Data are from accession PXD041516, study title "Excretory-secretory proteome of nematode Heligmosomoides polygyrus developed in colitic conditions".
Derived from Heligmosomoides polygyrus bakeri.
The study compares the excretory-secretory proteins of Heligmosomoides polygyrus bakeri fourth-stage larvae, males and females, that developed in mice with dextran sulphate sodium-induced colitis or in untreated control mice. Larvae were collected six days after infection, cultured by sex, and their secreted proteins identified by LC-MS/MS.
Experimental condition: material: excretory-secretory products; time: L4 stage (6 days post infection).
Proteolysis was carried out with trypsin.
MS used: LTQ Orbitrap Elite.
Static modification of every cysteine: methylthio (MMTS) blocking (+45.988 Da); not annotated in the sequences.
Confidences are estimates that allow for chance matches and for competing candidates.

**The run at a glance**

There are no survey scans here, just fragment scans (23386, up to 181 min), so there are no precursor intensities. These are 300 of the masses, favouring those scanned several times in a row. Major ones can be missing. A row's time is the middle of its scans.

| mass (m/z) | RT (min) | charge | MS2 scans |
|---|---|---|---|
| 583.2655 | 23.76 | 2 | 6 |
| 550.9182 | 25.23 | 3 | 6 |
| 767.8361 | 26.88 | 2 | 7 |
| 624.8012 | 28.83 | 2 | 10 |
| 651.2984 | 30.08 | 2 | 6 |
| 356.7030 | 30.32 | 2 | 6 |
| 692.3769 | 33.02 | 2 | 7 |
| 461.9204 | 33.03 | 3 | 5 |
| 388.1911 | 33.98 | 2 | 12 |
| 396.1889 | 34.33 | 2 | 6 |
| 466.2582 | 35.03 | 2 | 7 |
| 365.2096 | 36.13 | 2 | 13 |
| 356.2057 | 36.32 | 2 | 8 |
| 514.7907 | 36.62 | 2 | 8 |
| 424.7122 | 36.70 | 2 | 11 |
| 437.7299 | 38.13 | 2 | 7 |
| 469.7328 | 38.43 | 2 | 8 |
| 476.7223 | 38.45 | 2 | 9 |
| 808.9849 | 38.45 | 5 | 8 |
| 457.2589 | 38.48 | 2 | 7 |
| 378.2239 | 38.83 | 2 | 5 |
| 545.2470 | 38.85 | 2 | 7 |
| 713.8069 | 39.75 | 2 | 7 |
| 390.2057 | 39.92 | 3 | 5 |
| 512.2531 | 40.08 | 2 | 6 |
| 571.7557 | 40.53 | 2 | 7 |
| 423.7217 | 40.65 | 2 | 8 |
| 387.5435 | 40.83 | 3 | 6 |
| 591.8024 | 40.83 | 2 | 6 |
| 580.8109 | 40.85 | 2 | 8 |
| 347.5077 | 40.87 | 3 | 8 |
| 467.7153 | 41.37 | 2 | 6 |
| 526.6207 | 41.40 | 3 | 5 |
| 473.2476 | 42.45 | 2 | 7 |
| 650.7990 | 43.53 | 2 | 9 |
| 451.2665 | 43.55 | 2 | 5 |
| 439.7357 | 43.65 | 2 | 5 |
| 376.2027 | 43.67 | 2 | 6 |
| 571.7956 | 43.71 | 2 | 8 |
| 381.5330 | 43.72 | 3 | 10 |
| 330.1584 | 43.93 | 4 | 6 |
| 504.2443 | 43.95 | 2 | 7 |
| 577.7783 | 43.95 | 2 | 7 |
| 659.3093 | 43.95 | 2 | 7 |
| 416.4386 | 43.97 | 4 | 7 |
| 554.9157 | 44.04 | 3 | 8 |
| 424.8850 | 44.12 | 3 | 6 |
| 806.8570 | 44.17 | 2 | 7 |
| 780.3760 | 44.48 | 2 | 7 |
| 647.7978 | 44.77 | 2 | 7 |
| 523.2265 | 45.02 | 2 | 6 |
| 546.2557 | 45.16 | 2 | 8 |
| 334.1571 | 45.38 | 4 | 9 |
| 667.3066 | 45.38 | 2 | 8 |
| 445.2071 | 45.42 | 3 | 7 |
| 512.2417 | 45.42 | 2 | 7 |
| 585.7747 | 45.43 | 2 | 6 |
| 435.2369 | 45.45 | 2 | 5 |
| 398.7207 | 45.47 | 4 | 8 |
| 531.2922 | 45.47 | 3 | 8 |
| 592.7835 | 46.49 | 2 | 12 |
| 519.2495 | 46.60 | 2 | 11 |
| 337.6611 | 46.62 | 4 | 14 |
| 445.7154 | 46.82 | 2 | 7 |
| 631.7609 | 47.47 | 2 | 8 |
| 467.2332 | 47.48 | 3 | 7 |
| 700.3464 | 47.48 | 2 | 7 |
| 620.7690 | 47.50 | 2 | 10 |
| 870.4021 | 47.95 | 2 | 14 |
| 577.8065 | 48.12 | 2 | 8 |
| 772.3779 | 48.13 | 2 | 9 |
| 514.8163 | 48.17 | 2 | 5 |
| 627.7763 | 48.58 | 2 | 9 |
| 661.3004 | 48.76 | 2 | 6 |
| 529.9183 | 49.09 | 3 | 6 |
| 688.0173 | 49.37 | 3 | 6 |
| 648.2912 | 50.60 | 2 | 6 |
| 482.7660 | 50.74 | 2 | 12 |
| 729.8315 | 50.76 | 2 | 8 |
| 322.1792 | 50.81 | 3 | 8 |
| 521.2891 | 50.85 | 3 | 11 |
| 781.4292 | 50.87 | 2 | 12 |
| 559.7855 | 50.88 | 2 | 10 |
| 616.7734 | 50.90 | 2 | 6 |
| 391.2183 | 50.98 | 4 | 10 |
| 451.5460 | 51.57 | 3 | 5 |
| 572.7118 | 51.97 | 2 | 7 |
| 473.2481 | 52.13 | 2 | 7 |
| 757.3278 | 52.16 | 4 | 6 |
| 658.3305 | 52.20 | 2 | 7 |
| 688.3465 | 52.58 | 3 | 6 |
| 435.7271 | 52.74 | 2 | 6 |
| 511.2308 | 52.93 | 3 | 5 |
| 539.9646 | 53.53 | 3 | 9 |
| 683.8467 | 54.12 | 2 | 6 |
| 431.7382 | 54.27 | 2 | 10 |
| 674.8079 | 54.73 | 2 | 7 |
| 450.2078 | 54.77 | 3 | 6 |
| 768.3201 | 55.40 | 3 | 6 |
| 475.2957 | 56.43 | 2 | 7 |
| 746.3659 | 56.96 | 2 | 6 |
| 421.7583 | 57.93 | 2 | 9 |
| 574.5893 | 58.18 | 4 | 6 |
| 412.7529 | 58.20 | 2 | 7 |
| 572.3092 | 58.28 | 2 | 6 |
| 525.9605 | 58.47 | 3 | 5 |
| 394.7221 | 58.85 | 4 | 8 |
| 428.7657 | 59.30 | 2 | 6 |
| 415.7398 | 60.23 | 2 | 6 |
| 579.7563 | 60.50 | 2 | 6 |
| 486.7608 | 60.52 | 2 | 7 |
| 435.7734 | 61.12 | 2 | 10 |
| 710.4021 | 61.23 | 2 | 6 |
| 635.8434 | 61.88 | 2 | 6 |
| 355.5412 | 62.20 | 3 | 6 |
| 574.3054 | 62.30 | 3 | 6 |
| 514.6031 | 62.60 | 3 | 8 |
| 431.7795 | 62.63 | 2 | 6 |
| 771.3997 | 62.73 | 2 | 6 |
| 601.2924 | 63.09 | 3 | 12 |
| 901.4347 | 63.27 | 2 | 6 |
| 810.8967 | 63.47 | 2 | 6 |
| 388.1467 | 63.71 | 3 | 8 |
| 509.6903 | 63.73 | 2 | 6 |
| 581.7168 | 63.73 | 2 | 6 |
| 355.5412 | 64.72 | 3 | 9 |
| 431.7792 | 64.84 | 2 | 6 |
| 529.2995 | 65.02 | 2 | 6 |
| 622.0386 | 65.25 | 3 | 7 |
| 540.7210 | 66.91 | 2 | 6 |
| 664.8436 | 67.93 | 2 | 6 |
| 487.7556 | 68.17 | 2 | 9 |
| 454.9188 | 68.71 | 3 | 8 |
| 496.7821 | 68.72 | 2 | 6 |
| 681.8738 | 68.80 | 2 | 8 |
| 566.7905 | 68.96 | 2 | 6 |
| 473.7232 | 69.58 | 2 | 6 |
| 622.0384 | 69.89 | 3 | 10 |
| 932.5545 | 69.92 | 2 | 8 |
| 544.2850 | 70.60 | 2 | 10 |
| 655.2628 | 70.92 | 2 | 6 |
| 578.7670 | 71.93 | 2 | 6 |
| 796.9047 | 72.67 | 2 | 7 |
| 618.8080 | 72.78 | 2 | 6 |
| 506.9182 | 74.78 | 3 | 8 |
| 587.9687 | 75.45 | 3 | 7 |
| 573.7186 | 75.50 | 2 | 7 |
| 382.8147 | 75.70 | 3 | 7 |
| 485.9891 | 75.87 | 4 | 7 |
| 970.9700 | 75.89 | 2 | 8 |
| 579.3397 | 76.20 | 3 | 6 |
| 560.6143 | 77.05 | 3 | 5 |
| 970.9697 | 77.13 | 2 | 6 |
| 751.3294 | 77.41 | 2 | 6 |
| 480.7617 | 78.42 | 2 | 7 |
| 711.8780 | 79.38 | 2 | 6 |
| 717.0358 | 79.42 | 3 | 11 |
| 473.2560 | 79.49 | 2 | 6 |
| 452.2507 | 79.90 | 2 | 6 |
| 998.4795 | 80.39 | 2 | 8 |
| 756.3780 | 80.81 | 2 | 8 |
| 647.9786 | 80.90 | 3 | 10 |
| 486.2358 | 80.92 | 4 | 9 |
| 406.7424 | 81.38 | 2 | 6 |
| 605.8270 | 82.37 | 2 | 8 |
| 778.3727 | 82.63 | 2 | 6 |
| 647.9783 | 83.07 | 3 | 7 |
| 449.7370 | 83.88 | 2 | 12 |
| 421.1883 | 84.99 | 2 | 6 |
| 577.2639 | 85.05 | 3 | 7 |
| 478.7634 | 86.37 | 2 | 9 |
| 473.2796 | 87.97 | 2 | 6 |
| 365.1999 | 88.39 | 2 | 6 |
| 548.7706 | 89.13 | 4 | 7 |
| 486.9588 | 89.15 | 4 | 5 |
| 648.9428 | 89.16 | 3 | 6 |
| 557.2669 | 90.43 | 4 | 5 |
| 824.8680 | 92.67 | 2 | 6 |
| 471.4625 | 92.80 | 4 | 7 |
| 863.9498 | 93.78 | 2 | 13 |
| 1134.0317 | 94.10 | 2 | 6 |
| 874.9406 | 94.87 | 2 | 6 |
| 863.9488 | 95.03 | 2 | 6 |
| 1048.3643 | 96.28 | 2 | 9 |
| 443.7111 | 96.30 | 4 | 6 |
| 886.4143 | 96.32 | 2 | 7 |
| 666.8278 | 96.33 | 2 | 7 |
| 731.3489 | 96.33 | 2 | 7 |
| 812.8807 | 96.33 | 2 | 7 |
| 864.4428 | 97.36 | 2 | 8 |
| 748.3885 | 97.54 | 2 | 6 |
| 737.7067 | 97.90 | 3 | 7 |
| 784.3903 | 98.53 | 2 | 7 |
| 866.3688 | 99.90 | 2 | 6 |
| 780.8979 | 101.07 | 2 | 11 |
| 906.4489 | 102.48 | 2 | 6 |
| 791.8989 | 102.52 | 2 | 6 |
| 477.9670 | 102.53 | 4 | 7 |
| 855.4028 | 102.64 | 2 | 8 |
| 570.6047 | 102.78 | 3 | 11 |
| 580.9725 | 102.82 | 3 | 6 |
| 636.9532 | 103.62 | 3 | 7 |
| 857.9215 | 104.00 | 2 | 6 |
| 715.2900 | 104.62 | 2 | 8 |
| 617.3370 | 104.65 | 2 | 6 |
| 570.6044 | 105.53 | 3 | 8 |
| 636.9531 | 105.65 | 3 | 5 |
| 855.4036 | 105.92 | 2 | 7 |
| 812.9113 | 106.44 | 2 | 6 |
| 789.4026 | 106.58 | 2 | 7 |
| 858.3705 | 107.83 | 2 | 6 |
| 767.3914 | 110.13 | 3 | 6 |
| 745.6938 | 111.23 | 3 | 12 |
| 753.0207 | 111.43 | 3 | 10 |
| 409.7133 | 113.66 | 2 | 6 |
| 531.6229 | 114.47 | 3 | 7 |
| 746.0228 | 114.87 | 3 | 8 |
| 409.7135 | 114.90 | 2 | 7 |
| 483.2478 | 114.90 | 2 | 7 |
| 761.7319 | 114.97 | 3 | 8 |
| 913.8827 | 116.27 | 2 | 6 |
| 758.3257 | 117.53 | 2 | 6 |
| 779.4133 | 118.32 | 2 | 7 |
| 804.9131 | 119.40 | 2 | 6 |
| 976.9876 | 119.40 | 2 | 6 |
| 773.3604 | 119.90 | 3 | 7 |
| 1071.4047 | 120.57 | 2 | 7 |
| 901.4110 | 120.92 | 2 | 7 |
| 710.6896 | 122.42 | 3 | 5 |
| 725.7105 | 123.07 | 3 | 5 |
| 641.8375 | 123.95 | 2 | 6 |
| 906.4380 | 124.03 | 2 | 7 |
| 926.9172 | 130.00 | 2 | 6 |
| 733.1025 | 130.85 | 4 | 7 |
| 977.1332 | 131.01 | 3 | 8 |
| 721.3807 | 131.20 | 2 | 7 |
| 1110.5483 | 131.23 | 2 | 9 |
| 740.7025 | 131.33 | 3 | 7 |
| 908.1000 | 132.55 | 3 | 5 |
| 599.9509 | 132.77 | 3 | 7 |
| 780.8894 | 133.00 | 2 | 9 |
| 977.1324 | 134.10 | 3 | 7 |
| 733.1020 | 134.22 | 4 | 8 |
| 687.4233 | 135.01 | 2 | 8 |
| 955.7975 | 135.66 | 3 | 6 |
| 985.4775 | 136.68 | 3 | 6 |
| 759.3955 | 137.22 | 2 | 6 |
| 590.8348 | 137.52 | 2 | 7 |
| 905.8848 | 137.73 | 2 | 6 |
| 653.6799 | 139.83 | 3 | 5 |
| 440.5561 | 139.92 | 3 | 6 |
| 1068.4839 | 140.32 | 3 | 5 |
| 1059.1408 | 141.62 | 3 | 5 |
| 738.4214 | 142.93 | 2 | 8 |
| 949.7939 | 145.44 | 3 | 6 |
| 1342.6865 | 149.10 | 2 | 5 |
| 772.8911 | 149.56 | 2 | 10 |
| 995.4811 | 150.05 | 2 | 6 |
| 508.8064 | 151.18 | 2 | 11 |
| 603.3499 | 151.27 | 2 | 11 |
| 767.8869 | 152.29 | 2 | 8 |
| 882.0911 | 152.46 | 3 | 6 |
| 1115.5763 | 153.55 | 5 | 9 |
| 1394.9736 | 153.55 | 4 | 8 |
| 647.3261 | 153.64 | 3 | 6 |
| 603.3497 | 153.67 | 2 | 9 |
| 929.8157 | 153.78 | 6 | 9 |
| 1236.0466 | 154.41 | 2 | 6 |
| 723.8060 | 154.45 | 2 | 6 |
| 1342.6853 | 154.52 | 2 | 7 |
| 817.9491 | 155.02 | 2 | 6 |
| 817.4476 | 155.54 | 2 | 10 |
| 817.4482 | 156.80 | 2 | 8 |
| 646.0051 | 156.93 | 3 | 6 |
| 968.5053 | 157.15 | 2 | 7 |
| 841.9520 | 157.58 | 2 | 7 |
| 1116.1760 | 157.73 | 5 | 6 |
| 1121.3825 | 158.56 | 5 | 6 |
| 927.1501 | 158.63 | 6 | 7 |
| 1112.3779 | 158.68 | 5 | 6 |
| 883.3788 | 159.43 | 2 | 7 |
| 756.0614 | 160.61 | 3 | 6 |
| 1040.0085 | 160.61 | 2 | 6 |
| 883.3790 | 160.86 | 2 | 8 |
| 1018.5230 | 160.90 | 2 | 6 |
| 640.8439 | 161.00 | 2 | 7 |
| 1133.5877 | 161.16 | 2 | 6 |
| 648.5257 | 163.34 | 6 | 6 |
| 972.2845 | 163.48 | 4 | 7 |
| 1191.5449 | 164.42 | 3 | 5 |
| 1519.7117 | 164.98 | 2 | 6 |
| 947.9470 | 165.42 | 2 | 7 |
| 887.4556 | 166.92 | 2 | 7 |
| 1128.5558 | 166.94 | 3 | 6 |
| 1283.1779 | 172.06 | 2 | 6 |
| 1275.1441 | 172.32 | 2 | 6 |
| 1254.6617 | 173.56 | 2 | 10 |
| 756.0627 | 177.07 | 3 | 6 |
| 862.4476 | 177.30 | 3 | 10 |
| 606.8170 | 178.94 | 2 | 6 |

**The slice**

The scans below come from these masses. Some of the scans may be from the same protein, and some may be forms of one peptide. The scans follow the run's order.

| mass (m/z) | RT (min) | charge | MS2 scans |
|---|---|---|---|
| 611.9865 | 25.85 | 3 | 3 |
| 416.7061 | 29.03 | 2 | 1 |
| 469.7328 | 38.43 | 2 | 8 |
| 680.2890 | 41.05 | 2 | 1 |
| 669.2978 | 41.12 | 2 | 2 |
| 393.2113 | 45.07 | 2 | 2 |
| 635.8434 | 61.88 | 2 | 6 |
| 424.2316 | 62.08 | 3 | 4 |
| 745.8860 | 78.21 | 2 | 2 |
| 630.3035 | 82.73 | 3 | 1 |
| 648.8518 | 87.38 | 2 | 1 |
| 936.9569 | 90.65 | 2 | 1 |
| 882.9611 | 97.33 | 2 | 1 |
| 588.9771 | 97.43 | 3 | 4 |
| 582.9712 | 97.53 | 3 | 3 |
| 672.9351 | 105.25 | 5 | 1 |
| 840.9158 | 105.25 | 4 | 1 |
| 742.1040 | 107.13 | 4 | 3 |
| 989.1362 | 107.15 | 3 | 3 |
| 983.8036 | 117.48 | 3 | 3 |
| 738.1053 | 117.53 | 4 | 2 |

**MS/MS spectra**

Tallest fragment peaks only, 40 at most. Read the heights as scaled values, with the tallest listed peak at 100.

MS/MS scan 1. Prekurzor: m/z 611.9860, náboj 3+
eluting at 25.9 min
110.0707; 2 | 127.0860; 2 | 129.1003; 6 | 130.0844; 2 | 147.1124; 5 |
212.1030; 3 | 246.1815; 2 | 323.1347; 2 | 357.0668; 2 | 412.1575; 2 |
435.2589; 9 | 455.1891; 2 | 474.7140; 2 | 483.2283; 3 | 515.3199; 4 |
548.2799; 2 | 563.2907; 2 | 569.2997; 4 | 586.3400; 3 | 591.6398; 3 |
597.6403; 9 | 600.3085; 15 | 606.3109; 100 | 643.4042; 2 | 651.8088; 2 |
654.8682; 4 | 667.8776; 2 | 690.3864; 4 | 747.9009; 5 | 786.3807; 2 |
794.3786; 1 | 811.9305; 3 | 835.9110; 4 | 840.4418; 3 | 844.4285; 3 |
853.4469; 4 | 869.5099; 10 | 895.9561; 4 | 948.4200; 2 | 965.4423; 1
Identified fragments: none made
Top hit: not identified

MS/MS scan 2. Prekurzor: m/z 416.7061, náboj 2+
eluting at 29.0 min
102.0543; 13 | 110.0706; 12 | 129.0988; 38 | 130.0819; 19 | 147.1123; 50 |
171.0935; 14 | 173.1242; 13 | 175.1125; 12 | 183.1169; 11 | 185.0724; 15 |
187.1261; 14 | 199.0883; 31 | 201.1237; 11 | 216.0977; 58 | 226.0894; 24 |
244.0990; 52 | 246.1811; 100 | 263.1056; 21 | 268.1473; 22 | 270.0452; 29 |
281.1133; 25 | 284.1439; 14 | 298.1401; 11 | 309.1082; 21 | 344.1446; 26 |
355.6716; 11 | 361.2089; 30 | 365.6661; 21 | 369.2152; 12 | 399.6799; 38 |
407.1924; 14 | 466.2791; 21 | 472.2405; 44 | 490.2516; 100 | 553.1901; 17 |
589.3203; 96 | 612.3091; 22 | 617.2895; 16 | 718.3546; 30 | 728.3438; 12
Identified fragments:
102.0543: Imm-E
147.1123: y1
216.0977: a2
246.1811: y2
344.1446: internal VED
361.2089: y3
472.2405: y4-H2O
490.2516: y4
589.3203: y5
Top hit: NEVEDVK
Assignment confidence: 0.99

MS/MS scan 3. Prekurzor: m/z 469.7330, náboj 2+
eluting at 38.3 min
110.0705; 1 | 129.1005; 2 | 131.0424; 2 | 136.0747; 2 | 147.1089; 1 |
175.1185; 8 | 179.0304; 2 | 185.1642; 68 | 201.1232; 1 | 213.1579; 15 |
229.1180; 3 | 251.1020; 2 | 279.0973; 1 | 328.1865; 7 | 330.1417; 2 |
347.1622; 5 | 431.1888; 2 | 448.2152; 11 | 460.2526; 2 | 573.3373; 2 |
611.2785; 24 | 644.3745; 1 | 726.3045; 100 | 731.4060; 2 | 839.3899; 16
Identified fragments:
136.0747: Imm-Y
175.1185: y1
185.1642: a2
201.1232: internal ID-CO
213.1579: b2
229.1180: internal ID
251.1020: internal DY-CO
279.0973: internal DY
328.1865: b3
330.1417: y3-NH3
431.1888: y4-NH3
448.2152: y4
611.2785: y5
726.3045: y6
839.3899: y7
Top hit: VIDYTGDR
Assignment confidence: 0.99

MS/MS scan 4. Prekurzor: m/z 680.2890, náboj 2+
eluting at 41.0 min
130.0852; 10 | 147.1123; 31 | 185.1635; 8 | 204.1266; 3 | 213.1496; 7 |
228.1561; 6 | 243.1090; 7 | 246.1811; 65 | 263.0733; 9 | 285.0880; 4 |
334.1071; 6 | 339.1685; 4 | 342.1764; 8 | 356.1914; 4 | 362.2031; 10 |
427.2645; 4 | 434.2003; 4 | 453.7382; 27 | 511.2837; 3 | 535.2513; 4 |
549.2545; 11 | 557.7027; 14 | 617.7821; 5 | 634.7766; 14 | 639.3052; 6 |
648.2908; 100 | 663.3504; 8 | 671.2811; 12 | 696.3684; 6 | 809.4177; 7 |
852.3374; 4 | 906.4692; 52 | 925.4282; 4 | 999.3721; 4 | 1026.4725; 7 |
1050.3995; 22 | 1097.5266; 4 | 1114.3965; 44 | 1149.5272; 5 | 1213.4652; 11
Identified fragments:
130.0852: y1-NH3
147.1123: y1
246.1811: y2
263.0733: b2
334.1071: b3
549.2545: y10(2+)
648.2908: prec-CH4SO(2+)
671.2811: prec-H2O(2+)
925.4282: y8
999.3721: b9
1026.4725: y9
1050.3995: b10-CH4SO
1114.3965: b10
1213.4652: b11
Top hit: M(ox)DATANEVEDVK with a sodium ion in place of a proton (+21.982 Da); the site is not settled
Assignment confidence: 0.90

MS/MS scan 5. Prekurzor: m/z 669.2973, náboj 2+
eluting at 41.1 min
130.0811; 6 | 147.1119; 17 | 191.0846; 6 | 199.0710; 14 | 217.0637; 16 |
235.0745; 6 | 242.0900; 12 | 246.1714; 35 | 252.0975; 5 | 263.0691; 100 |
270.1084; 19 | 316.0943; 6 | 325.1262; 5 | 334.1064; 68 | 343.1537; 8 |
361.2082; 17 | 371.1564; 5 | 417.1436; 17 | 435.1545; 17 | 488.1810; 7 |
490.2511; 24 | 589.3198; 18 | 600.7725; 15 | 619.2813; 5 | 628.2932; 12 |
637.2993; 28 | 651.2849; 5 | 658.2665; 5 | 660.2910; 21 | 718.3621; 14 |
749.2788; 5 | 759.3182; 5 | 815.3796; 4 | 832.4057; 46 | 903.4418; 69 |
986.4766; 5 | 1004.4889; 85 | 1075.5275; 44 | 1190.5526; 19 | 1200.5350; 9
Compared with scan 4, the neutral mass is about 21.98 Da lighter. Shared peaks include that scan's b2, b3 and y1. Shifted by that mass: that scan's y8 to 903.4418, y9 to 1004.4889.
Identified fragments:
147.1119: y1
199.0710: b2-CH4SO
235.0745: a2
263.0691: b2
270.1084: b3-CH4SO
316.0943: b3-H2O
334.1064: b3
361.2082: y3
371.1564: b4-CH4SO
417.1436: b4-H2O
435.1545: b4
488.1810: b5-H2O
490.2511: y4
589.3198: y5
637.2993: prec-CH4SO(2+)
660.2910: prec-H2O(2+)
718.3621: y6
749.2788: b7
815.3796: y7-NH3
832.4057: y7
903.4418: y8
986.4766: y9-H2O
1004.4889: y9
1075.5275: y10
1190.5526: y11
Top hit: M(ox)DATANEVEDVK
Assignment confidence: 0.99

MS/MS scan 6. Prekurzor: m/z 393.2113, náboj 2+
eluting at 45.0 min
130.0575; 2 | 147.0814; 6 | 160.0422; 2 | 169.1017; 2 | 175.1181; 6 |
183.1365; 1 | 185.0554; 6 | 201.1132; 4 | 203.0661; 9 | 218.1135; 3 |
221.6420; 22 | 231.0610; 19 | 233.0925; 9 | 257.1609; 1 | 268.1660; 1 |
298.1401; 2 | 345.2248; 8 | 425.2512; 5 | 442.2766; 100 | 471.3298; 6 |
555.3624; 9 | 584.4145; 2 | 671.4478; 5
Identified fragments:
175.1181: y1
203.0661: a2
221.6420: y4(2+)
231.0610: b2
257.1609: y2-NH3
268.1660: internal PAV
345.2248: y3
425.2512: y4-NH3
442.2766: y4
555.3624: y5
Top hit: DDLPAVR
Assignment confidence: 0.99

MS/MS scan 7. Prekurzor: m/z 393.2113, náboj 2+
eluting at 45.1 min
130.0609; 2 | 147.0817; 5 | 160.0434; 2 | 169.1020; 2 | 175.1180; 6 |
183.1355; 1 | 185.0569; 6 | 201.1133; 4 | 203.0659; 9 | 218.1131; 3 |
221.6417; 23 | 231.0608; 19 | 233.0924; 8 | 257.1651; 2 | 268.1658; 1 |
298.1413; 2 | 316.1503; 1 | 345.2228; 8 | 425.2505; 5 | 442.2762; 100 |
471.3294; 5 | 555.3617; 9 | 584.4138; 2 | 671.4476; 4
Same precursor as scan 6 and at about the same time. Shared peaks include scan 6's b2, y1, y3, y4, y4(2+) and y5.
Identified fragments:
175.1180: y1
203.0659: a2
221.6417: y4(2+)
231.0608: b2
268.1658: internal PAV
316.1503: a3
345.2228: y3
425.2505: y4-NH3
442.2762: y4
555.3617: y5
Top hit: DDLPAVR
Assignment confidence: 0.99

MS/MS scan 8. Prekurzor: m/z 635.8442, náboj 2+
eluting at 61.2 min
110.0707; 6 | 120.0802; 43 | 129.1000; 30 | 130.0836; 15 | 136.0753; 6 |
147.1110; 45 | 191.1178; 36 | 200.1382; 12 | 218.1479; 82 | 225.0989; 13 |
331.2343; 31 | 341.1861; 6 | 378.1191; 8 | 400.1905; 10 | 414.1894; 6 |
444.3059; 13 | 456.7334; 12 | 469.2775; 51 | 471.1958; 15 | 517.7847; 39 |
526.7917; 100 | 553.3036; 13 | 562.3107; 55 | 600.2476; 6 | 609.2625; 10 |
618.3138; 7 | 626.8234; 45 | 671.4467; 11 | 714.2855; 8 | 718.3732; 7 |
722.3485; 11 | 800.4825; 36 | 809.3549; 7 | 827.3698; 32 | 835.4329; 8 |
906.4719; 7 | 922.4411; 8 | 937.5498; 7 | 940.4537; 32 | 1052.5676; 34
Identified fragments:
110.0707: Imm-H
120.0802: Imm-F
147.1110: y1
191.1178: a2
200.1382: y2-H2O
218.1479: y2
331.2343: y3
414.1894: b7(2+)
469.2775: y8(2+)
471.1958: b4
517.7847: y9-H2O(2+)
526.7917: y9(2+)
553.3036: y10-H2O(2+)
562.3107: y10(2+)
600.2476: b5
671.4467: y6
714.2855: b6
800.4825: y7
809.3549: b7-H2O
827.3698: b7
922.4411: b8-H2O
937.5498: y8
940.4537: b8
1052.5676: y9
Top hit: FADHENIIIAK
Assignment confidence: 0.99

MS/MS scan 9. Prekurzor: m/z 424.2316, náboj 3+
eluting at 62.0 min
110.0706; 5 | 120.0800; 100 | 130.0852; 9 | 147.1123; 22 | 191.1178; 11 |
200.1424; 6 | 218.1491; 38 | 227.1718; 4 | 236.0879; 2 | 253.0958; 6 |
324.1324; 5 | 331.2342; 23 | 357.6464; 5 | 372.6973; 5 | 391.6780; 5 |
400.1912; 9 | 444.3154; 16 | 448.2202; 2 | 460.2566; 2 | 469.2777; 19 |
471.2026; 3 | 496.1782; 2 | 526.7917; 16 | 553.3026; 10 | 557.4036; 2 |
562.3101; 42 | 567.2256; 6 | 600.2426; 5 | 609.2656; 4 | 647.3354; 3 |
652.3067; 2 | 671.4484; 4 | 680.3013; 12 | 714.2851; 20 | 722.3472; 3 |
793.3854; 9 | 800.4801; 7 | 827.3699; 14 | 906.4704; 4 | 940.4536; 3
Same neutral mass as scan 8, in a different charge state. Recurring here: scan 8's b8, y1, y2, y3, y6, y8(2+), y9(2+) and y10(2+).
Identified fragments:
110.0706: Imm-H
120.0800: Imm-F
130.0852: y1-NH3
147.1123: y1
191.1178: a2
218.1491: y2
253.0958: internal DH
324.1324: internal ADH
331.2342: y3
357.6464: b6(2+)
444.3154: y4
469.2777: y8(2+)
471.2026: b4
496.1782: internal DHEN
526.7917: y9(2+)
553.3026: y10-H2O(2+)
557.4036: y5
562.3101: y10(2+)
600.2426: b5
671.4484: y6
714.2851: b6
827.3699: b7
940.4536: b8
Top hit: FADHENIIIAK
Assignment confidence: 0.99

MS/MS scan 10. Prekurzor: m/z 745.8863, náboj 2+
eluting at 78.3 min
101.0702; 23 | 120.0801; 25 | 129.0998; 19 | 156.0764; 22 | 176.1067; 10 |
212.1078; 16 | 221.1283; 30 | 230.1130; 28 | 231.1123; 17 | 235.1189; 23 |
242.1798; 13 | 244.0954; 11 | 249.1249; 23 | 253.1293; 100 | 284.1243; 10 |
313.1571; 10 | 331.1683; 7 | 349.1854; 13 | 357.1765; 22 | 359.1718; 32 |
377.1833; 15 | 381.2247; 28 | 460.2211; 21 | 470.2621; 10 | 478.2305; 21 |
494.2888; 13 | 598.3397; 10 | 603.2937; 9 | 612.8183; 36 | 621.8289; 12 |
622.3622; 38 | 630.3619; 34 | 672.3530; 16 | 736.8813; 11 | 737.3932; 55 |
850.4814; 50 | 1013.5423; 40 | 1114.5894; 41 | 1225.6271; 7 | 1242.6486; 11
Identified fragments:
101.0702: Imm-Q
120.0801: Imm-F
156.0764: y1
221.1283: a2
230.1130: internal TQ
231.1123: b2-H2O
235.1189: y2-H2O
244.0954: internal DGA
249.1249: b2
253.1293: y2
349.1854: a3
357.1765: internal LDGA
359.1718: b3-H2O
377.1833: b3
381.2247: y3
460.2211: b4-H2O
478.2305: b4
612.8183: y11-H2O(2+)
621.8289: y11(2+)
622.3622: y6
672.3530: y12(2+)
736.8813: prec-H2O(2+)
737.3932: y7
850.4814: y8
1013.5423: y9
1114.5894: y10
1225.6271: y11-NH3
1242.6486: y11
Top hit: FTQTYLDGALKPH
Assignment confidence: 0.99

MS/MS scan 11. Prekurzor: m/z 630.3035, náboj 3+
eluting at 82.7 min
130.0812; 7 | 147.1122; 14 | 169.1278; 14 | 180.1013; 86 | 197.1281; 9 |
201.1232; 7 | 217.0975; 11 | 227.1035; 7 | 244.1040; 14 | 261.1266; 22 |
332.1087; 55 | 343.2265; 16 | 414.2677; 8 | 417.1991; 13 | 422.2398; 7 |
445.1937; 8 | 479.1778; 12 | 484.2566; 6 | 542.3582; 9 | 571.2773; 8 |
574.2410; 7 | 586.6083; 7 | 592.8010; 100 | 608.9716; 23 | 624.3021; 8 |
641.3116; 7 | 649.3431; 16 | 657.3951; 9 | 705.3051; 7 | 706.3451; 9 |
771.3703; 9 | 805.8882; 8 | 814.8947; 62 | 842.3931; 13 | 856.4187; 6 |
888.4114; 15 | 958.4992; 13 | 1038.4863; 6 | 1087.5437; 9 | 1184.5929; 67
Identified fragments:
147.1122: y1
197.1281: b2-CH4SO
227.1035: internal PE
261.1266: b2
332.1087: internal SED
414.2677: y4
422.2398: y7(2+)
445.1937: internal SEDI
592.8010: y10(2+)
608.9716: prec-CH4SO(3+)
624.3021: prec-H2O(3+)
641.3116: b6-CH4SO
649.3431: y11(2+)
657.3951: y6
705.3051: b6
771.3703: y13(2+)
805.8882: y14-H2O(2+)
814.8947: y14(2+)
888.4114: y15(2+)
958.4992: y8
1087.5437: y9
1184.5929: y10
Top hit: LM(ox)SEDIPEDWDKAPVK
Assignment confidence: 0.99

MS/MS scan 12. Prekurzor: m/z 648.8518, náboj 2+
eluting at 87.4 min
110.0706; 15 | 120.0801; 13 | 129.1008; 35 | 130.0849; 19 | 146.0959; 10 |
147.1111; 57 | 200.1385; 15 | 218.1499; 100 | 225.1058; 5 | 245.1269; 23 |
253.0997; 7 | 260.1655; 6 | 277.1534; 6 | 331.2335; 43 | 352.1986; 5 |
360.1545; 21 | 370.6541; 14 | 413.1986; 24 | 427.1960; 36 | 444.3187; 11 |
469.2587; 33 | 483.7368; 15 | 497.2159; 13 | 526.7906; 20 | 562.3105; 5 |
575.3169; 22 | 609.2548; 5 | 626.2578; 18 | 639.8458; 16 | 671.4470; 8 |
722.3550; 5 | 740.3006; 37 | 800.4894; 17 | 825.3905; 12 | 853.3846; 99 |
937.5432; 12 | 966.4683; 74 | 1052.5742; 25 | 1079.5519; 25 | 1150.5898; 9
Relative to scan 8, this peptide measures about 26.02 Da heavier. The peaks in common include that scan's y2, y3, y6, y7, y8, y9, y9(2+) and y10(2+). Shifted by that mass, divided by the ion's charge: that scan's b4 to 497.2159, b5 to 626.2578, b6 to 740.3006, b7 to 853.3846, b7(2+) to 427.1960.
Identified fragments:
110.0706: Imm-H
120.0801: Imm-F
129.1008: y1-H2O
130.0849: y1-NH3
146.0959: a1
147.1111: y1
200.1385: y2-H2O
218.1499: y2
245.1269: b2
331.2335: y3
360.1545: b3
370.6541: b6(2+)
427.1960: b7(2+)
444.3187: y4
483.7368: b8(2+)
497.2159: b4
526.7906: y9(2+)
562.3105: y10(2+)
626.2578: b5
639.8458: prec-H2O(2+)
671.4470: y6
740.3006: b6
800.4894: y7
825.3905: a7
853.3846: b7
937.5432: y8
966.4683: b8
1052.5742: y9
1079.5519: b9
1150.5898: b10
Top hit: (+26)-FADHENIIIAK
Assignment confidence: 0.85

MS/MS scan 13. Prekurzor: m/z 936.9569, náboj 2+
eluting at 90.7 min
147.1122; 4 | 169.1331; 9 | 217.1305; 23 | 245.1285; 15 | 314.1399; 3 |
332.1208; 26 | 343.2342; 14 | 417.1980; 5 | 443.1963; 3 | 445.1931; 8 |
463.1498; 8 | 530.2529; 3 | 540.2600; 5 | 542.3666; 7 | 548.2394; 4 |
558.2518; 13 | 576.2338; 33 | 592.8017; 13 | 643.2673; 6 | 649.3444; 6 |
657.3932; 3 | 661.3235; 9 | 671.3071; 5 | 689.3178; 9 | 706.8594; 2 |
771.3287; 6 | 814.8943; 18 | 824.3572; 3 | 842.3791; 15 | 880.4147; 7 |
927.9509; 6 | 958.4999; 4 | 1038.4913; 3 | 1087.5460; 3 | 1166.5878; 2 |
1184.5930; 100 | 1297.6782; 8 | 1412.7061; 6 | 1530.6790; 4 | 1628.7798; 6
Compared with scan 11, the neutral mass is about 15.99 Da lighter. Recurring here: that scan's y1, y6, y8, y9, y10, y10(2+), y11(2+) and y14(2+). Shifted by that mass, divided by the ion's charge: scan 11's b6 to 689.3178, y15(2+) to 880.4147.
Identified fragments:
147.1122: y1
343.2342: y3
443.1963: b4-H2O
445.1931: internal SEDI
463.1498: internal MSED
542.3666: y5
548.2394: a5
576.2338: b5
592.8017: y10(2+)
649.3444: y11(2+)
657.3932: y6
661.3235: a6
671.3071: b6-H2O
689.3178: b6
706.8594: y12(2+)
771.3287: internal PEDWDK
814.8943: y14(2+)
880.4147: y15(2+)
927.9509: prec-H2O(2+)
958.4999: y8
1087.5460: y9
1166.5878: y10-H2O
1184.5930: y10
1297.6782: y11
1412.7061: y12
1530.6790: b13
1628.7798: y14
Top hit: LMSEDIPEDWDKAPVK
Assignment confidence: 0.99

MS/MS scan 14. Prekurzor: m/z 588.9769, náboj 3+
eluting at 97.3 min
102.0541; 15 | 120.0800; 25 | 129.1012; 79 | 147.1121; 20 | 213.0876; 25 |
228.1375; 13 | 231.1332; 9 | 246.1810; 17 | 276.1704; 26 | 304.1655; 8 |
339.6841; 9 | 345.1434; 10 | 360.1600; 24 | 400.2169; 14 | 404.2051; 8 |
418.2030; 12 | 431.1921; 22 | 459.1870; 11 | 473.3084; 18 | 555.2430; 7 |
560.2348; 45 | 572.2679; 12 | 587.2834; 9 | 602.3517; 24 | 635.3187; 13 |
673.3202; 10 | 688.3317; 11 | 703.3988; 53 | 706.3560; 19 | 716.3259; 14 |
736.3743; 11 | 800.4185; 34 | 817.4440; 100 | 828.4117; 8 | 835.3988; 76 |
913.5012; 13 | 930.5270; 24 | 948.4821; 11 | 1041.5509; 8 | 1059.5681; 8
Identified fragments:
102.0541: Imm-E
120.0800: Imm-F
129.1012: y1-H2O
147.1121: y1
213.0876: internal PD
246.1810: y2
276.1704: b2
345.1434: internal NTE
400.2169: y7-H2O(2+)
418.2030: b7(2+)
431.1921: internal PDFA
459.1870: internal NTEN
473.3084: y4
560.2348: internal PDFAE
602.3517: y5
635.3187: b5
673.3202: internal PDFAEI
703.3988: y6
706.3560: b6
736.3743: y13-H2O(2+)
800.4185: y7-NH3
817.4440: y7
835.3988: b7
913.5012: y8-NH3
930.5270: y8
948.4821: b8
1041.5509: y9-H2O
1059.5681: y9
Top hit: FKPDFAEINTENIVK
Assignment confidence: 0.99

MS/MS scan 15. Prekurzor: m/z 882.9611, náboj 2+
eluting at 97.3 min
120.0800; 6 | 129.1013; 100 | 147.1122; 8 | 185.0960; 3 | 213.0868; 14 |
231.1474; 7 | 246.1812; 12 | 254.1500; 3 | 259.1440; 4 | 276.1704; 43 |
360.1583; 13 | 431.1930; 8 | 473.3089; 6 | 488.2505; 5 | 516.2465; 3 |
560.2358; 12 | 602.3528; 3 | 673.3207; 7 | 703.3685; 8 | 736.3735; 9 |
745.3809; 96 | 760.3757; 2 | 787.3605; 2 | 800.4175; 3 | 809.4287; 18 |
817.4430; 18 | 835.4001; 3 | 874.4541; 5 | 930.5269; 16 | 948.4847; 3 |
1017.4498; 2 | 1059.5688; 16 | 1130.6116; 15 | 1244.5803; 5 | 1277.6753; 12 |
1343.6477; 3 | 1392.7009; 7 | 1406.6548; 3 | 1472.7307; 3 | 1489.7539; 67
The same neutral mass as scan 14, at another charge and at about the same time. Recurring here: that scan's b8, y1, y2, y4, y5, y7, y8 and y9.
Identified fragments:
120.0800: Imm-F
129.1013: y1-H2O
147.1122: y1
213.0868: internal PD
246.1812: y2
259.1440: b2-NH3
276.1704: b2
360.1583: internal PDF
431.1930: internal PDFA
473.3089: y4
488.2505: b4
560.2358: internal PDFAE
602.3528: y5
673.3207: internal PDFAEI
736.3735: y13-H2O(2+)
745.3809: y13(2+)
760.3757: b13(2+)
800.4175: y7-NH3
809.4287: y14(2+)
817.4430: y7
835.4001: b7
874.4541: prec-NH3(2+)
930.5269: y8
948.4847: b8
1059.5688: y9
1130.6116: y10
1277.6753: y11
1392.7009: y12
1406.6548: b12
1472.7307: y13-NH3
1489.7539: y13
Top hit: FKPDFAEINTENIVK
Assignment confidence: 0.99

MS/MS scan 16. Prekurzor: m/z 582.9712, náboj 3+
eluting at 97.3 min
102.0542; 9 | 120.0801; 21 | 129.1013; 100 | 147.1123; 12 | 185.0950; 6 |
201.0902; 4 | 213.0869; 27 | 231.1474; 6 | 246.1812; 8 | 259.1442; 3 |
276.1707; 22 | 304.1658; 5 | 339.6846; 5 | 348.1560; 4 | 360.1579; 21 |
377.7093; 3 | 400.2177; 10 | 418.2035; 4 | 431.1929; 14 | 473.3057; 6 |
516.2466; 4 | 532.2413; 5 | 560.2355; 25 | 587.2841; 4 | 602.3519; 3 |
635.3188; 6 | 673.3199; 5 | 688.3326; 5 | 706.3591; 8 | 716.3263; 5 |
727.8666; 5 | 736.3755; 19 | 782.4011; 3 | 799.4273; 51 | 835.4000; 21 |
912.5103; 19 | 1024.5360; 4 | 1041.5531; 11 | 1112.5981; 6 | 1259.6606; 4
Relative to scan 15, this peptide measures about 18.02 Da lighter. Shared peaks include that scan's b2, b7, y1, y2, y4 and y5. Moved by the same mass: that scan's y7 to 799.4273, y8 to 912.5103, y9 to 1041.5531, y10 to 1112.5981, y11 to 1259.6606.
Identified fragments:
102.0542: Imm-E
120.0801: Imm-F
129.1013: y1-H2O
147.1123: y1
213.0869: internal PD
246.1812: y2
259.1442: b2-NH3
276.1707: b2
348.1560: internal FAE
360.1579: internal PDF
400.2177: y7(2+)
418.2035: b7(2+)
431.1929: internal PDFA
473.3057: y4
560.2355: internal PDFAE
602.3519: y5
635.3188: b5
673.3199: internal PDFAEI
706.3591: b6
727.8666: y13-NH3(2+)
736.3755: y13(2+)
782.4011: y7-NH3
799.4273: y7
835.4000: b7
912.5103: y8
1024.5360: y9-NH3
1041.5531: y9
1112.5981: y10
1259.6606: y11
Top hit: FKPDFAEINT(-h2o)ENIVK
Assignment confidence: 0.85

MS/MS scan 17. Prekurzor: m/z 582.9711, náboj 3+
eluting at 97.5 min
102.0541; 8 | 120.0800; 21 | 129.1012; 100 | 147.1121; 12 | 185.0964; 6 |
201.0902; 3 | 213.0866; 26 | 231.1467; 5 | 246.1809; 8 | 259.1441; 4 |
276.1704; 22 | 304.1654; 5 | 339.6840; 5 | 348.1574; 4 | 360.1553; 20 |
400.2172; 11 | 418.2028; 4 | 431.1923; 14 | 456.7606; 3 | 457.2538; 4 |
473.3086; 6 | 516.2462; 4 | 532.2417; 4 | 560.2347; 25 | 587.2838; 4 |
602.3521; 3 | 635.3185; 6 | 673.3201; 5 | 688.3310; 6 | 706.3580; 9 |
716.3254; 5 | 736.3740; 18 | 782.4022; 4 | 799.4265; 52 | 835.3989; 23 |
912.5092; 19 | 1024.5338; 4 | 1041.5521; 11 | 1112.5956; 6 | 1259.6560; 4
The same precursor as scan 16 and at about the same time. Recurring here: that scan's y5, y7, y7(2+), y8, y9, y10, y11 and y13(2+).
Identified fragments:
102.0541: Imm-E
120.0800: Imm-F
129.1012: y1-H2O
147.1121: y1
213.0866: internal PD
246.1809: y2
259.1441: b2-NH3
276.1704: b2
348.1574: internal FAE
360.1553: internal PDF
400.2172: y7(2+)
418.2028: b7(2+)
431.1923: internal PDFA
456.7606: y8(2+)
473.3086: y4
560.2347: internal PDFAE
602.3521: y5
635.3185: b5
673.3201: internal PDFAEI
706.3580: b6
736.3740: y13(2+)
782.4022: y7-NH3
799.4265: y7
835.3989: b7
912.5092: y8
1024.5338: y9-NH3
1041.5521: y9
1112.5956: y10
1259.6560: y11
Top hit: FKPDFAEINT(-h2o)ENIVK
Assignment confidence: 0.85

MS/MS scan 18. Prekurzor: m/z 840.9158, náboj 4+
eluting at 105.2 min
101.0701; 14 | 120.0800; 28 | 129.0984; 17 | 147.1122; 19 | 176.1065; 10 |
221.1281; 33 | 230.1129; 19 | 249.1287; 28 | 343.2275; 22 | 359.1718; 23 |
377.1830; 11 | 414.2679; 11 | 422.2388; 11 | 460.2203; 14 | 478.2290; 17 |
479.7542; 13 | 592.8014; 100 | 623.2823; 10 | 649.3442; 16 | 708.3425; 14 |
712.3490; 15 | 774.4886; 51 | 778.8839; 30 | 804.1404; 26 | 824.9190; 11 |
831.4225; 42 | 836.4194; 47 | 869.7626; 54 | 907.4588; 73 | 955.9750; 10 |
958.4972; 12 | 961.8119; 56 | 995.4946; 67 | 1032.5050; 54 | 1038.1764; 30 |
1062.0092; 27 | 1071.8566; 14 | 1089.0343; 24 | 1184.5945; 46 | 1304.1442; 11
Relative to scan 11, the neutral mass is about 1471.75 Da heavier. Recurring here: scan 11's y1, y4, y7(2+), y8, y10, y10(2+) and y11(2+).
Identified fragments:
101.0701: Imm-Q
120.0800: Imm-F
147.1122: y1
221.1281: a2
230.1129: internal TQ
359.1718: b3-H2O
377.1830: b3
414.2679: y4
422.2388: y7(2+)
460.2203: b4-H2O
478.2290: b4
479.7542: y8(2+)
592.8014: y10(2+)
623.2823: b5-H2O
649.3442: y11(2+)
708.3425: y18(3+)
778.8839: y27(4+)
824.9190: prec-CH4SO(4+)
831.4225: y22(3+)
836.4194: prec-H2O(4+)
869.7626: y23(3+)
907.4588: y24(3+)
958.4972: y8
961.8119: y25(3+)
995.4946: y26(3+)
1038.1764: y27(3+)
1062.0092: y18(2+)
1071.8566: y28(3+)
1089.0343: b19(2+)
1184.5945: y10
1304.1442: y23(2+)
Top hit: FTQTYLDGALKPHLM(ox)SEDIPEDWDKAPVK
Assignment confidence: 0.99

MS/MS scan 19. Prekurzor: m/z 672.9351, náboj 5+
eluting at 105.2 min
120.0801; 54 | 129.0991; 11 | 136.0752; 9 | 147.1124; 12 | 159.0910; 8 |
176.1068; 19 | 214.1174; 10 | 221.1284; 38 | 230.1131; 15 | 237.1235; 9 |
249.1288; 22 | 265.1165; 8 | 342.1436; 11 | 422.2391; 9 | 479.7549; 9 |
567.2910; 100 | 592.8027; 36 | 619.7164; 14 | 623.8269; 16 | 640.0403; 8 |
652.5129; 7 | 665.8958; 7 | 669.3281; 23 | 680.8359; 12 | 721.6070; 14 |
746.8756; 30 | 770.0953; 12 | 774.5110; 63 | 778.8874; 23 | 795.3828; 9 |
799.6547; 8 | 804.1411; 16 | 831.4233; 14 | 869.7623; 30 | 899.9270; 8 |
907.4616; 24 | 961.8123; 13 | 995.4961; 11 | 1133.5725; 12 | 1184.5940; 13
The same neutral mass as scan 18, in a different charge state and at about the same time. The peaks in common include that scan's y8(2+), y10, y10(2+), y22(3+), y23(3+), y24(3+), y25(3+) and y26(3+).
Identified fragments:
120.0801: Imm-F
136.0752: Imm-Y
147.1124: y1
159.0910: Imm-W
221.1284: a2
422.2391: y7(2+)
479.7549: y8(2+)
592.8027: y10(2+)
669.3281: prec-H2O(5+)
831.4233: y22(3+)
869.7623: y23(3+)
907.4616: y24(3+)
961.8123: y25(3+)
995.4961: y26(3+)
1184.5940: y10
Top hit: FTQTYLDGALKPHLM(ox)SEDIPEDWDKAPVK
Assignment confidence: 0.90

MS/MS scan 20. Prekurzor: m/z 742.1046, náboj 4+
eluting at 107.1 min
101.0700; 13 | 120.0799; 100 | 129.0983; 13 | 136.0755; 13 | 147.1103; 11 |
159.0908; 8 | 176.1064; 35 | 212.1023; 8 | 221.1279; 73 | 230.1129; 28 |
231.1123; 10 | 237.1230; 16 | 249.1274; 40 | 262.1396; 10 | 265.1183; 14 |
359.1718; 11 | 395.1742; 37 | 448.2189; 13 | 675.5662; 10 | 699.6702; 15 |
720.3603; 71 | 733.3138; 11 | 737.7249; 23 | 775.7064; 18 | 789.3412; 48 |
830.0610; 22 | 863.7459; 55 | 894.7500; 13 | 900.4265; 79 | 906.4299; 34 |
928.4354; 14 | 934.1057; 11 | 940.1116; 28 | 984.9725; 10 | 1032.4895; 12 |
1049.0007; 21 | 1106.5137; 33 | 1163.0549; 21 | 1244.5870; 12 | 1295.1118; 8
Against scan 18, the neutral mass is about 395.24 Da lighter. Recurring here: scan 18's y1. Shifted by that mass, divided by the ion's charge: scan 18's y10 to 789.3412 (y6 here), y10(2+) to 395.1742 (y6(2+) here), y22(3+) to 699.6702 (y18(3+) here), y23(2+) to 1106.5137 (y19(2+) here), y24(3+) to 775.7064 (y20(3+) here).
Identified fragments:
101.0700: Imm-Q
120.0799: Imm-F
136.0755: Imm-Y
147.1103: y1
159.0908: Imm-W
212.1023: internal TQ-H2O
221.1279: a2
230.1129: internal TQ
231.1123: b2-H2O
237.1230: internal TY-CO
262.1396: y2
265.1183: internal TY
359.1718: b3-H2O
395.1742: y6(2+)
448.2189: y3
699.6702: y18(3+)
775.7064: y20(3+)
789.3412: y6
830.0610: y21(3+)
863.7459: y22(3+)
906.4299: y23(3+)
928.4354: y15(2+)
940.1116: y24(3+)
984.9725: y16(2+)
1032.4895: b18(2+)
1049.0007: y18(2+)
1106.5137: y19(2+)
1163.0549: y20(2+)
1244.5870: y21(2+)
1295.1118: y22(2+)
Top hit: FTQTYLDGALKPHLM(ox)SEDIPEDWDK
Assignment confidence: 0.99

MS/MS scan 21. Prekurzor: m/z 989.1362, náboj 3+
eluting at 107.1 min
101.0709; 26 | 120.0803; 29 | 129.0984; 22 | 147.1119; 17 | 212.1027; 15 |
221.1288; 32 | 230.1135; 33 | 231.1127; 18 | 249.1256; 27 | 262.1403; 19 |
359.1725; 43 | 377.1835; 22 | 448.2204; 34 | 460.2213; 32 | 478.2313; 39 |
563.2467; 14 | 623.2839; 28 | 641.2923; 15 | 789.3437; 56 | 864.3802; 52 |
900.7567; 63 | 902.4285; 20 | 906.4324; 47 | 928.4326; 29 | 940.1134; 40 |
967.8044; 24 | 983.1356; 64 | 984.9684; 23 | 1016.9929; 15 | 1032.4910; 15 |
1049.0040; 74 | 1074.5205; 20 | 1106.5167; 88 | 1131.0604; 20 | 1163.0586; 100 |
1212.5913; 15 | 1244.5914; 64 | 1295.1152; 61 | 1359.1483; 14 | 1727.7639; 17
Same neutral mass as scan 20, at another charge and at about the same time. Shared peaks include scan 20's y16(2+), y18(2+), y19(2+), y20(2+), y21(2+), y22(2+), y23(3+) and y24(3+).
Identified fragments:
101.0709: Imm-Q
120.0803: Imm-F
147.1119: y1
212.1027: internal TQ-H2O
221.1288: a2
230.1135: internal TQ
231.1127: b2-H2O
249.1256: b2
262.1403: y2
359.1725: b3-H2O
377.1835: b3
448.2204: y3
460.2213: b4-H2O
478.2313: b4
563.2467: y4
623.2839: b5-H2O
641.2923: b5
789.3437: y6
864.3802: y14(2+)
902.4285: y7
906.4324: y23(3+)
928.4326: y15(2+)
940.1134: y24(3+)
967.8044: prec-CH4SO(3+)
983.1356: prec-H2O(3+)
984.9684: y16(2+)
1032.4910: b18(2+)
1049.0040: y18(2+)
1074.5205: y19-CH4SO(2+)
1106.5167: y19(2+)
1131.0604: y20-CH4SO(2+)
1163.0586: y20(2+)
1212.5913: y21-CH4SO(2+)
1244.5914: y21(2+)
1295.1152: y22(2+)
1359.1483: y23(2+)
1727.7639: y14
Top hit: FTQTYLDGALKPHLM(ox)SEDIPEDWDK
Assignment confidence: 0.99

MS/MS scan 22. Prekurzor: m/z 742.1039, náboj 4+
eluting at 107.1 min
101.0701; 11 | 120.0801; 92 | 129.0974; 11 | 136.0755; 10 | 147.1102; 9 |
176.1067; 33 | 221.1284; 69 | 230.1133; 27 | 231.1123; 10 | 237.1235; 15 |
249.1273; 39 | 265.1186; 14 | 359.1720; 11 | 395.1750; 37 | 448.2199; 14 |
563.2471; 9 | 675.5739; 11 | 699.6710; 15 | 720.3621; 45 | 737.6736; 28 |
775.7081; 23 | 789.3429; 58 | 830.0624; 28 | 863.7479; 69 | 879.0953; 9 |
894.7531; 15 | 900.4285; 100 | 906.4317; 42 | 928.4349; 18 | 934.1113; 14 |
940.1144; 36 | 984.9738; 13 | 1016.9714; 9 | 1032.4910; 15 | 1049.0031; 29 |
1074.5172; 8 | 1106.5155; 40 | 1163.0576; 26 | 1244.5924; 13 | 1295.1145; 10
Same neutral mass as scan 21, at another charge and at about the same time. The peaks in common include scan 21's y16(2+), y18(2+), y19(2+), y20(2+), y21(2+), y22(2+), y23(3+) and y24(3+).
Identified fragments:
101.0701: Imm-Q
120.0801: Imm-F
136.0755: Imm-Y
221.1284: a2
230.1133: internal TQ
231.1123: b2-H2O
237.1235: internal TY-CO
265.1186: internal TY
359.1720: b3-H2O
395.1750: y6(2+)
448.2199: y3
563.2471: y4
699.6710: y18(3+)
775.7081: y20(3+)
789.3429: y6
830.0624: y21(3+)
863.7479: y22(3+)
906.4317: y23(3+)
928.4349: y15(2+)
940.1144: y24(3+)
984.9738: y16(2+)
1032.4910: b18(2+)
1049.0031: y18(2+)
1074.5172: y19-CH4SO(2+)
1106.5155: y19(2+)
1163.0576: y20(2+)
1244.5924: y21(2+)
1295.1145: y22(2+)
Top hit: FTQTYLDGALKPHLM(ox)SEDIPEDWDK
Assignment confidence: 0.99

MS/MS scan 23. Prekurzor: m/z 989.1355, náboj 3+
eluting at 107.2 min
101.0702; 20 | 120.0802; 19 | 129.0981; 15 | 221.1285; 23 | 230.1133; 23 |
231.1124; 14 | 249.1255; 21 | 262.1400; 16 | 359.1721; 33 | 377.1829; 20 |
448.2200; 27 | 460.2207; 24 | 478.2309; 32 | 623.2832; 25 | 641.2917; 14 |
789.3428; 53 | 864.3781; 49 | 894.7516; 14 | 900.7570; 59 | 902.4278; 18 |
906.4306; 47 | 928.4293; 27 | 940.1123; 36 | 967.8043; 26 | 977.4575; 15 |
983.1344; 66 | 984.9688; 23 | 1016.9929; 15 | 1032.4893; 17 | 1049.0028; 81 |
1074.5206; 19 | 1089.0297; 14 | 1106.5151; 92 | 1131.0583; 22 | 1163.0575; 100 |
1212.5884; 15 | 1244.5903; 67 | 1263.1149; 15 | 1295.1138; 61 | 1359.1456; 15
The same neutral mass as scan 22, at another charge and at about the same time. Shared peaks include that scan's y16(2+), y18(2+), y19(2+), y20(2+), y21(2+), y22(2+), y23(3+) and y24(3+).
Identified fragments:
101.0702: Imm-Q
120.0802: Imm-F
221.1285: a2
230.1133: internal TQ
231.1124: b2-H2O
249.1255: b2
262.1400: y2
359.1721: b3-H2O
377.1829: b3
448.2200: y3
460.2207: b4-H2O
478.2309: b4
623.2832: b5-H2O
641.2917: b5
789.3428: y6
864.3781: y14(2+)
902.4278: y7
906.4306: y23(3+)
928.4293: y15(2+)
940.1123: y24(3+)
967.8043: prec-CH4SO(3+)
983.1344: prec-H2O(3+)
984.9688: y16(2+)
1032.4893: b18(2+)
1049.0028: y18(2+)
1074.5206: y19-CH4SO(2+)
1089.0297: b19(2+)
1106.5151: y19(2+)
1131.0583: y20-CH4SO(2+)
1163.0575: y20(2+)
1212.5884: y21-CH4SO(2+)
1244.5903: y21(2+)
1263.1149: y22-CH4SO(2+)
1295.1138: y22(2+)
1359.1456: y23(2+)
Top hit: FTQTYLDGALKPHLM(ox)SEDIPEDWDK
Assignment confidence: 0.99

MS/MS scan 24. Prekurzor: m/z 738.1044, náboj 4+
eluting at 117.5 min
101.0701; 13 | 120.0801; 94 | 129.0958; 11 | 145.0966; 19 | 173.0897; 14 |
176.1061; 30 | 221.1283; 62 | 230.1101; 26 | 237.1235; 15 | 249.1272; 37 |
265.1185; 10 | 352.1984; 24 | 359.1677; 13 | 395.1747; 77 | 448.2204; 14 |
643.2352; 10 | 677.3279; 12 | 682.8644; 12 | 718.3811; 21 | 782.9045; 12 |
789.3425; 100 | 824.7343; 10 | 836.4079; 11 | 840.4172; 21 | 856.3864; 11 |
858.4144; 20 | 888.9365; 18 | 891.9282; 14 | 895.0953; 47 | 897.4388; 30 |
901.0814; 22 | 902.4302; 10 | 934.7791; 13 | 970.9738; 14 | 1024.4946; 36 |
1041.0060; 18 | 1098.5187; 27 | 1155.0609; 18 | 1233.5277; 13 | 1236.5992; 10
Compared with scan 23, this peptide measures about 16.00 Da lighter. Shared peaks include that scan's b2, y3, y6 and y7. Shifted by that mass, divided by the ion's charge: scan 23's b18(2+) to 1024.4946, y14(2+) to 856.3864, y18(2+) to 1041.0060, y19(2+) to 1098.5187, y20(2+) to 1155.0609.
Identified fragments:
101.0701: Imm-Q
120.0801: Imm-F
221.1283: a2
237.1235: internal TY-CO
249.1272: b2
265.1185: internal TY
359.1677: b3-H2O
395.1747: y6(2+)
448.2204: y3
643.2352: internal PEDWD
789.3425: y6
824.7343: y21(3+)
856.3864: y14(2+)
858.4144: y22(3+)
902.4302: y7
934.7791: y24(3+)
1024.4946: b18(2+)
1041.0060: y18(2+)
1098.5187: y19(2+)
1155.0609: y20(2+)
1233.5277: y10
1236.5992: y21(2+)
Top hit: FTQTYLDGALKPHLMSEDIPEDWDK
Assignment confidence: 0.99

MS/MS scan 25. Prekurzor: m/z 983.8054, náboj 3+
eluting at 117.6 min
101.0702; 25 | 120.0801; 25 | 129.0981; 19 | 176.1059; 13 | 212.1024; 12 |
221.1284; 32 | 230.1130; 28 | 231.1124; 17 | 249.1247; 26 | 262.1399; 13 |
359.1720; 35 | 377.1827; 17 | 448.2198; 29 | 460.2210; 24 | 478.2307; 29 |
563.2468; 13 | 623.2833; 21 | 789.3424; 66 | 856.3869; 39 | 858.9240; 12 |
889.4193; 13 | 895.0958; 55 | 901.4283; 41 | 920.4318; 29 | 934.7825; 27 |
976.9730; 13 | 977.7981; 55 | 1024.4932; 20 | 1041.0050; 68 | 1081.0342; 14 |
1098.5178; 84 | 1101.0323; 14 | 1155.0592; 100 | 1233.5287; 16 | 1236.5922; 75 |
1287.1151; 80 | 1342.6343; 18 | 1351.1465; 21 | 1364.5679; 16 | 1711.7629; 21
The same neutral mass as scan 24, at another charge and at about the same time. Recurring here: scan 24's y6, y10, y14(2+), y18(2+), y19(2+), y20(2+), y21(2+) and y24(3+).
Identified fragments:
101.0702: Imm-Q
120.0801: Imm-F
212.1024: internal TQ-H2O
221.1284: a2
230.1130: internal TQ
231.1124: b2-H2O
249.1247: b2
262.1399: y2
359.1720: b3-H2O
377.1827: b3
448.2198: y3
460.2210: b4-H2O
478.2307: b4
563.2468: y4
623.2833: b5-H2O
789.3424: y6
856.3869: y14(2+)
920.4318: y15(2+)
934.7825: y24(3+)
976.9730: y16(2+)
977.7981: prec-H2O(3+)
1024.4932: b18(2+)
1041.0050: y18(2+)
1081.0342: b19(2+)
1098.5178: y19(2+)
1155.0592: y20(2+)
1233.5287: y10
1236.5922: y21(2+)
1287.1151: y22(2+)
1342.6343: y23-NH3(2+)
1351.1465: y23(2+)
1364.5679: y11
1711.7629: y14
Top hit: FTQTYLDGALKPHLMSEDIPEDWDK
Assignment confidence: 0.99

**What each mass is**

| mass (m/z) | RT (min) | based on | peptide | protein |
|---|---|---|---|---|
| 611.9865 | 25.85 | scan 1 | unassigned | - |
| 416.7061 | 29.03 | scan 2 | NEVEDVK | protein disulfide-isomerase (A0A183FHF8) |
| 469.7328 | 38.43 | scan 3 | VIDYTGDR | protein disulfide-isomerase (A0A183FHF8) |
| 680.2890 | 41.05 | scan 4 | M(ox)DATANEVEDVK + a sodium ion in place of a proton (+21.982 Da) (site open) | protein disulfide-isomerase (A0A183FHF8) |
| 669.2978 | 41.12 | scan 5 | M(ox)DATANEVEDVK | protein disulfide-isomerase (A0A183FHF8) |
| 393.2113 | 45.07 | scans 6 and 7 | DDLPAVR | protein disulfide-isomerase (A0A183FHF8) |
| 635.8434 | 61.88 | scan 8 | FADHENIIIAK | protein disulfide-isomerase (A0A183FHF8) |
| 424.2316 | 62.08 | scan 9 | FADHENIIIAK | protein disulfide-isomerase (A0A183FHF8) |
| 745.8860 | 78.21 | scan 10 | FTQTYLDGALKPH | protein disulfide-isomerase (A0A183FHF8) |
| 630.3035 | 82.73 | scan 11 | LM(ox)SEDIPEDWDKAPVK | protein disulfide-isomerase (A0A183FHF8) |
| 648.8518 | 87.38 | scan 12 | (+26)-FADHENIIIAK | protein disulfide-isomerase (A0A183FHF8) |
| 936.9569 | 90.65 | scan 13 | LMSEDIPEDWDKAPVK | protein disulfide-isomerase (A0A183FHF8) |
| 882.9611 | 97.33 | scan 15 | FKPDFAEINTENIVK | protein disulfide-isomerase (A0A183FHF8) |
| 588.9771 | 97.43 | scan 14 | FKPDFAEINTENIVK | protein disulfide-isomerase (A0A183FHF8) |
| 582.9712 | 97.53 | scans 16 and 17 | FKPDFAEINT(-h2o)ENIVK | protein disulfide-isomerase (A0A183FHF8) |
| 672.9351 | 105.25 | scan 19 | FTQTYLDGALKPHLM(ox)SEDIPEDWDKAPVK | protein disulfide-isomerase (A0A183FHF8) |
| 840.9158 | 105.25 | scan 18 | FTQTYLDGALKPHLM(ox)SEDIPEDWDKAPVK | protein disulfide-isomerase (A0A183FHF8) |
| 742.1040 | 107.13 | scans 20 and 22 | FTQTYLDGALKPHLM(ox)SEDIPEDWDK | protein disulfide-isomerase (A0A183FHF8) |
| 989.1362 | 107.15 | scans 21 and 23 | FTQTYLDGALKPHLM(ox)SEDIPEDWDK | protein disulfide-isomerase (A0A183FHF8) |
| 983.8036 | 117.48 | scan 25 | FTQTYLDGALKPHLMSEDIPEDWDK | protein disulfide-isomerase (A0A183FHF8) |
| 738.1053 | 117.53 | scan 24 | FTQTYLDGALKPHLMSEDIPEDWDK | protein disulfide-isomerase (A0A183FHF8) |

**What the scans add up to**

- Scans 2, 3, 4, 5, 6, 7, 8, 9, 10, 11, 12, 13, 14, 15, 16, 17, 18, 19, 20, 21, 22, 23, 24 and 25: 10 peptides of protein disulfide-isomerase (HPBE_LOCUS6202, A0A183FHF8). These scans cover residues 346-352, 363-406, 450-472 and 489-496 of its 533 residues.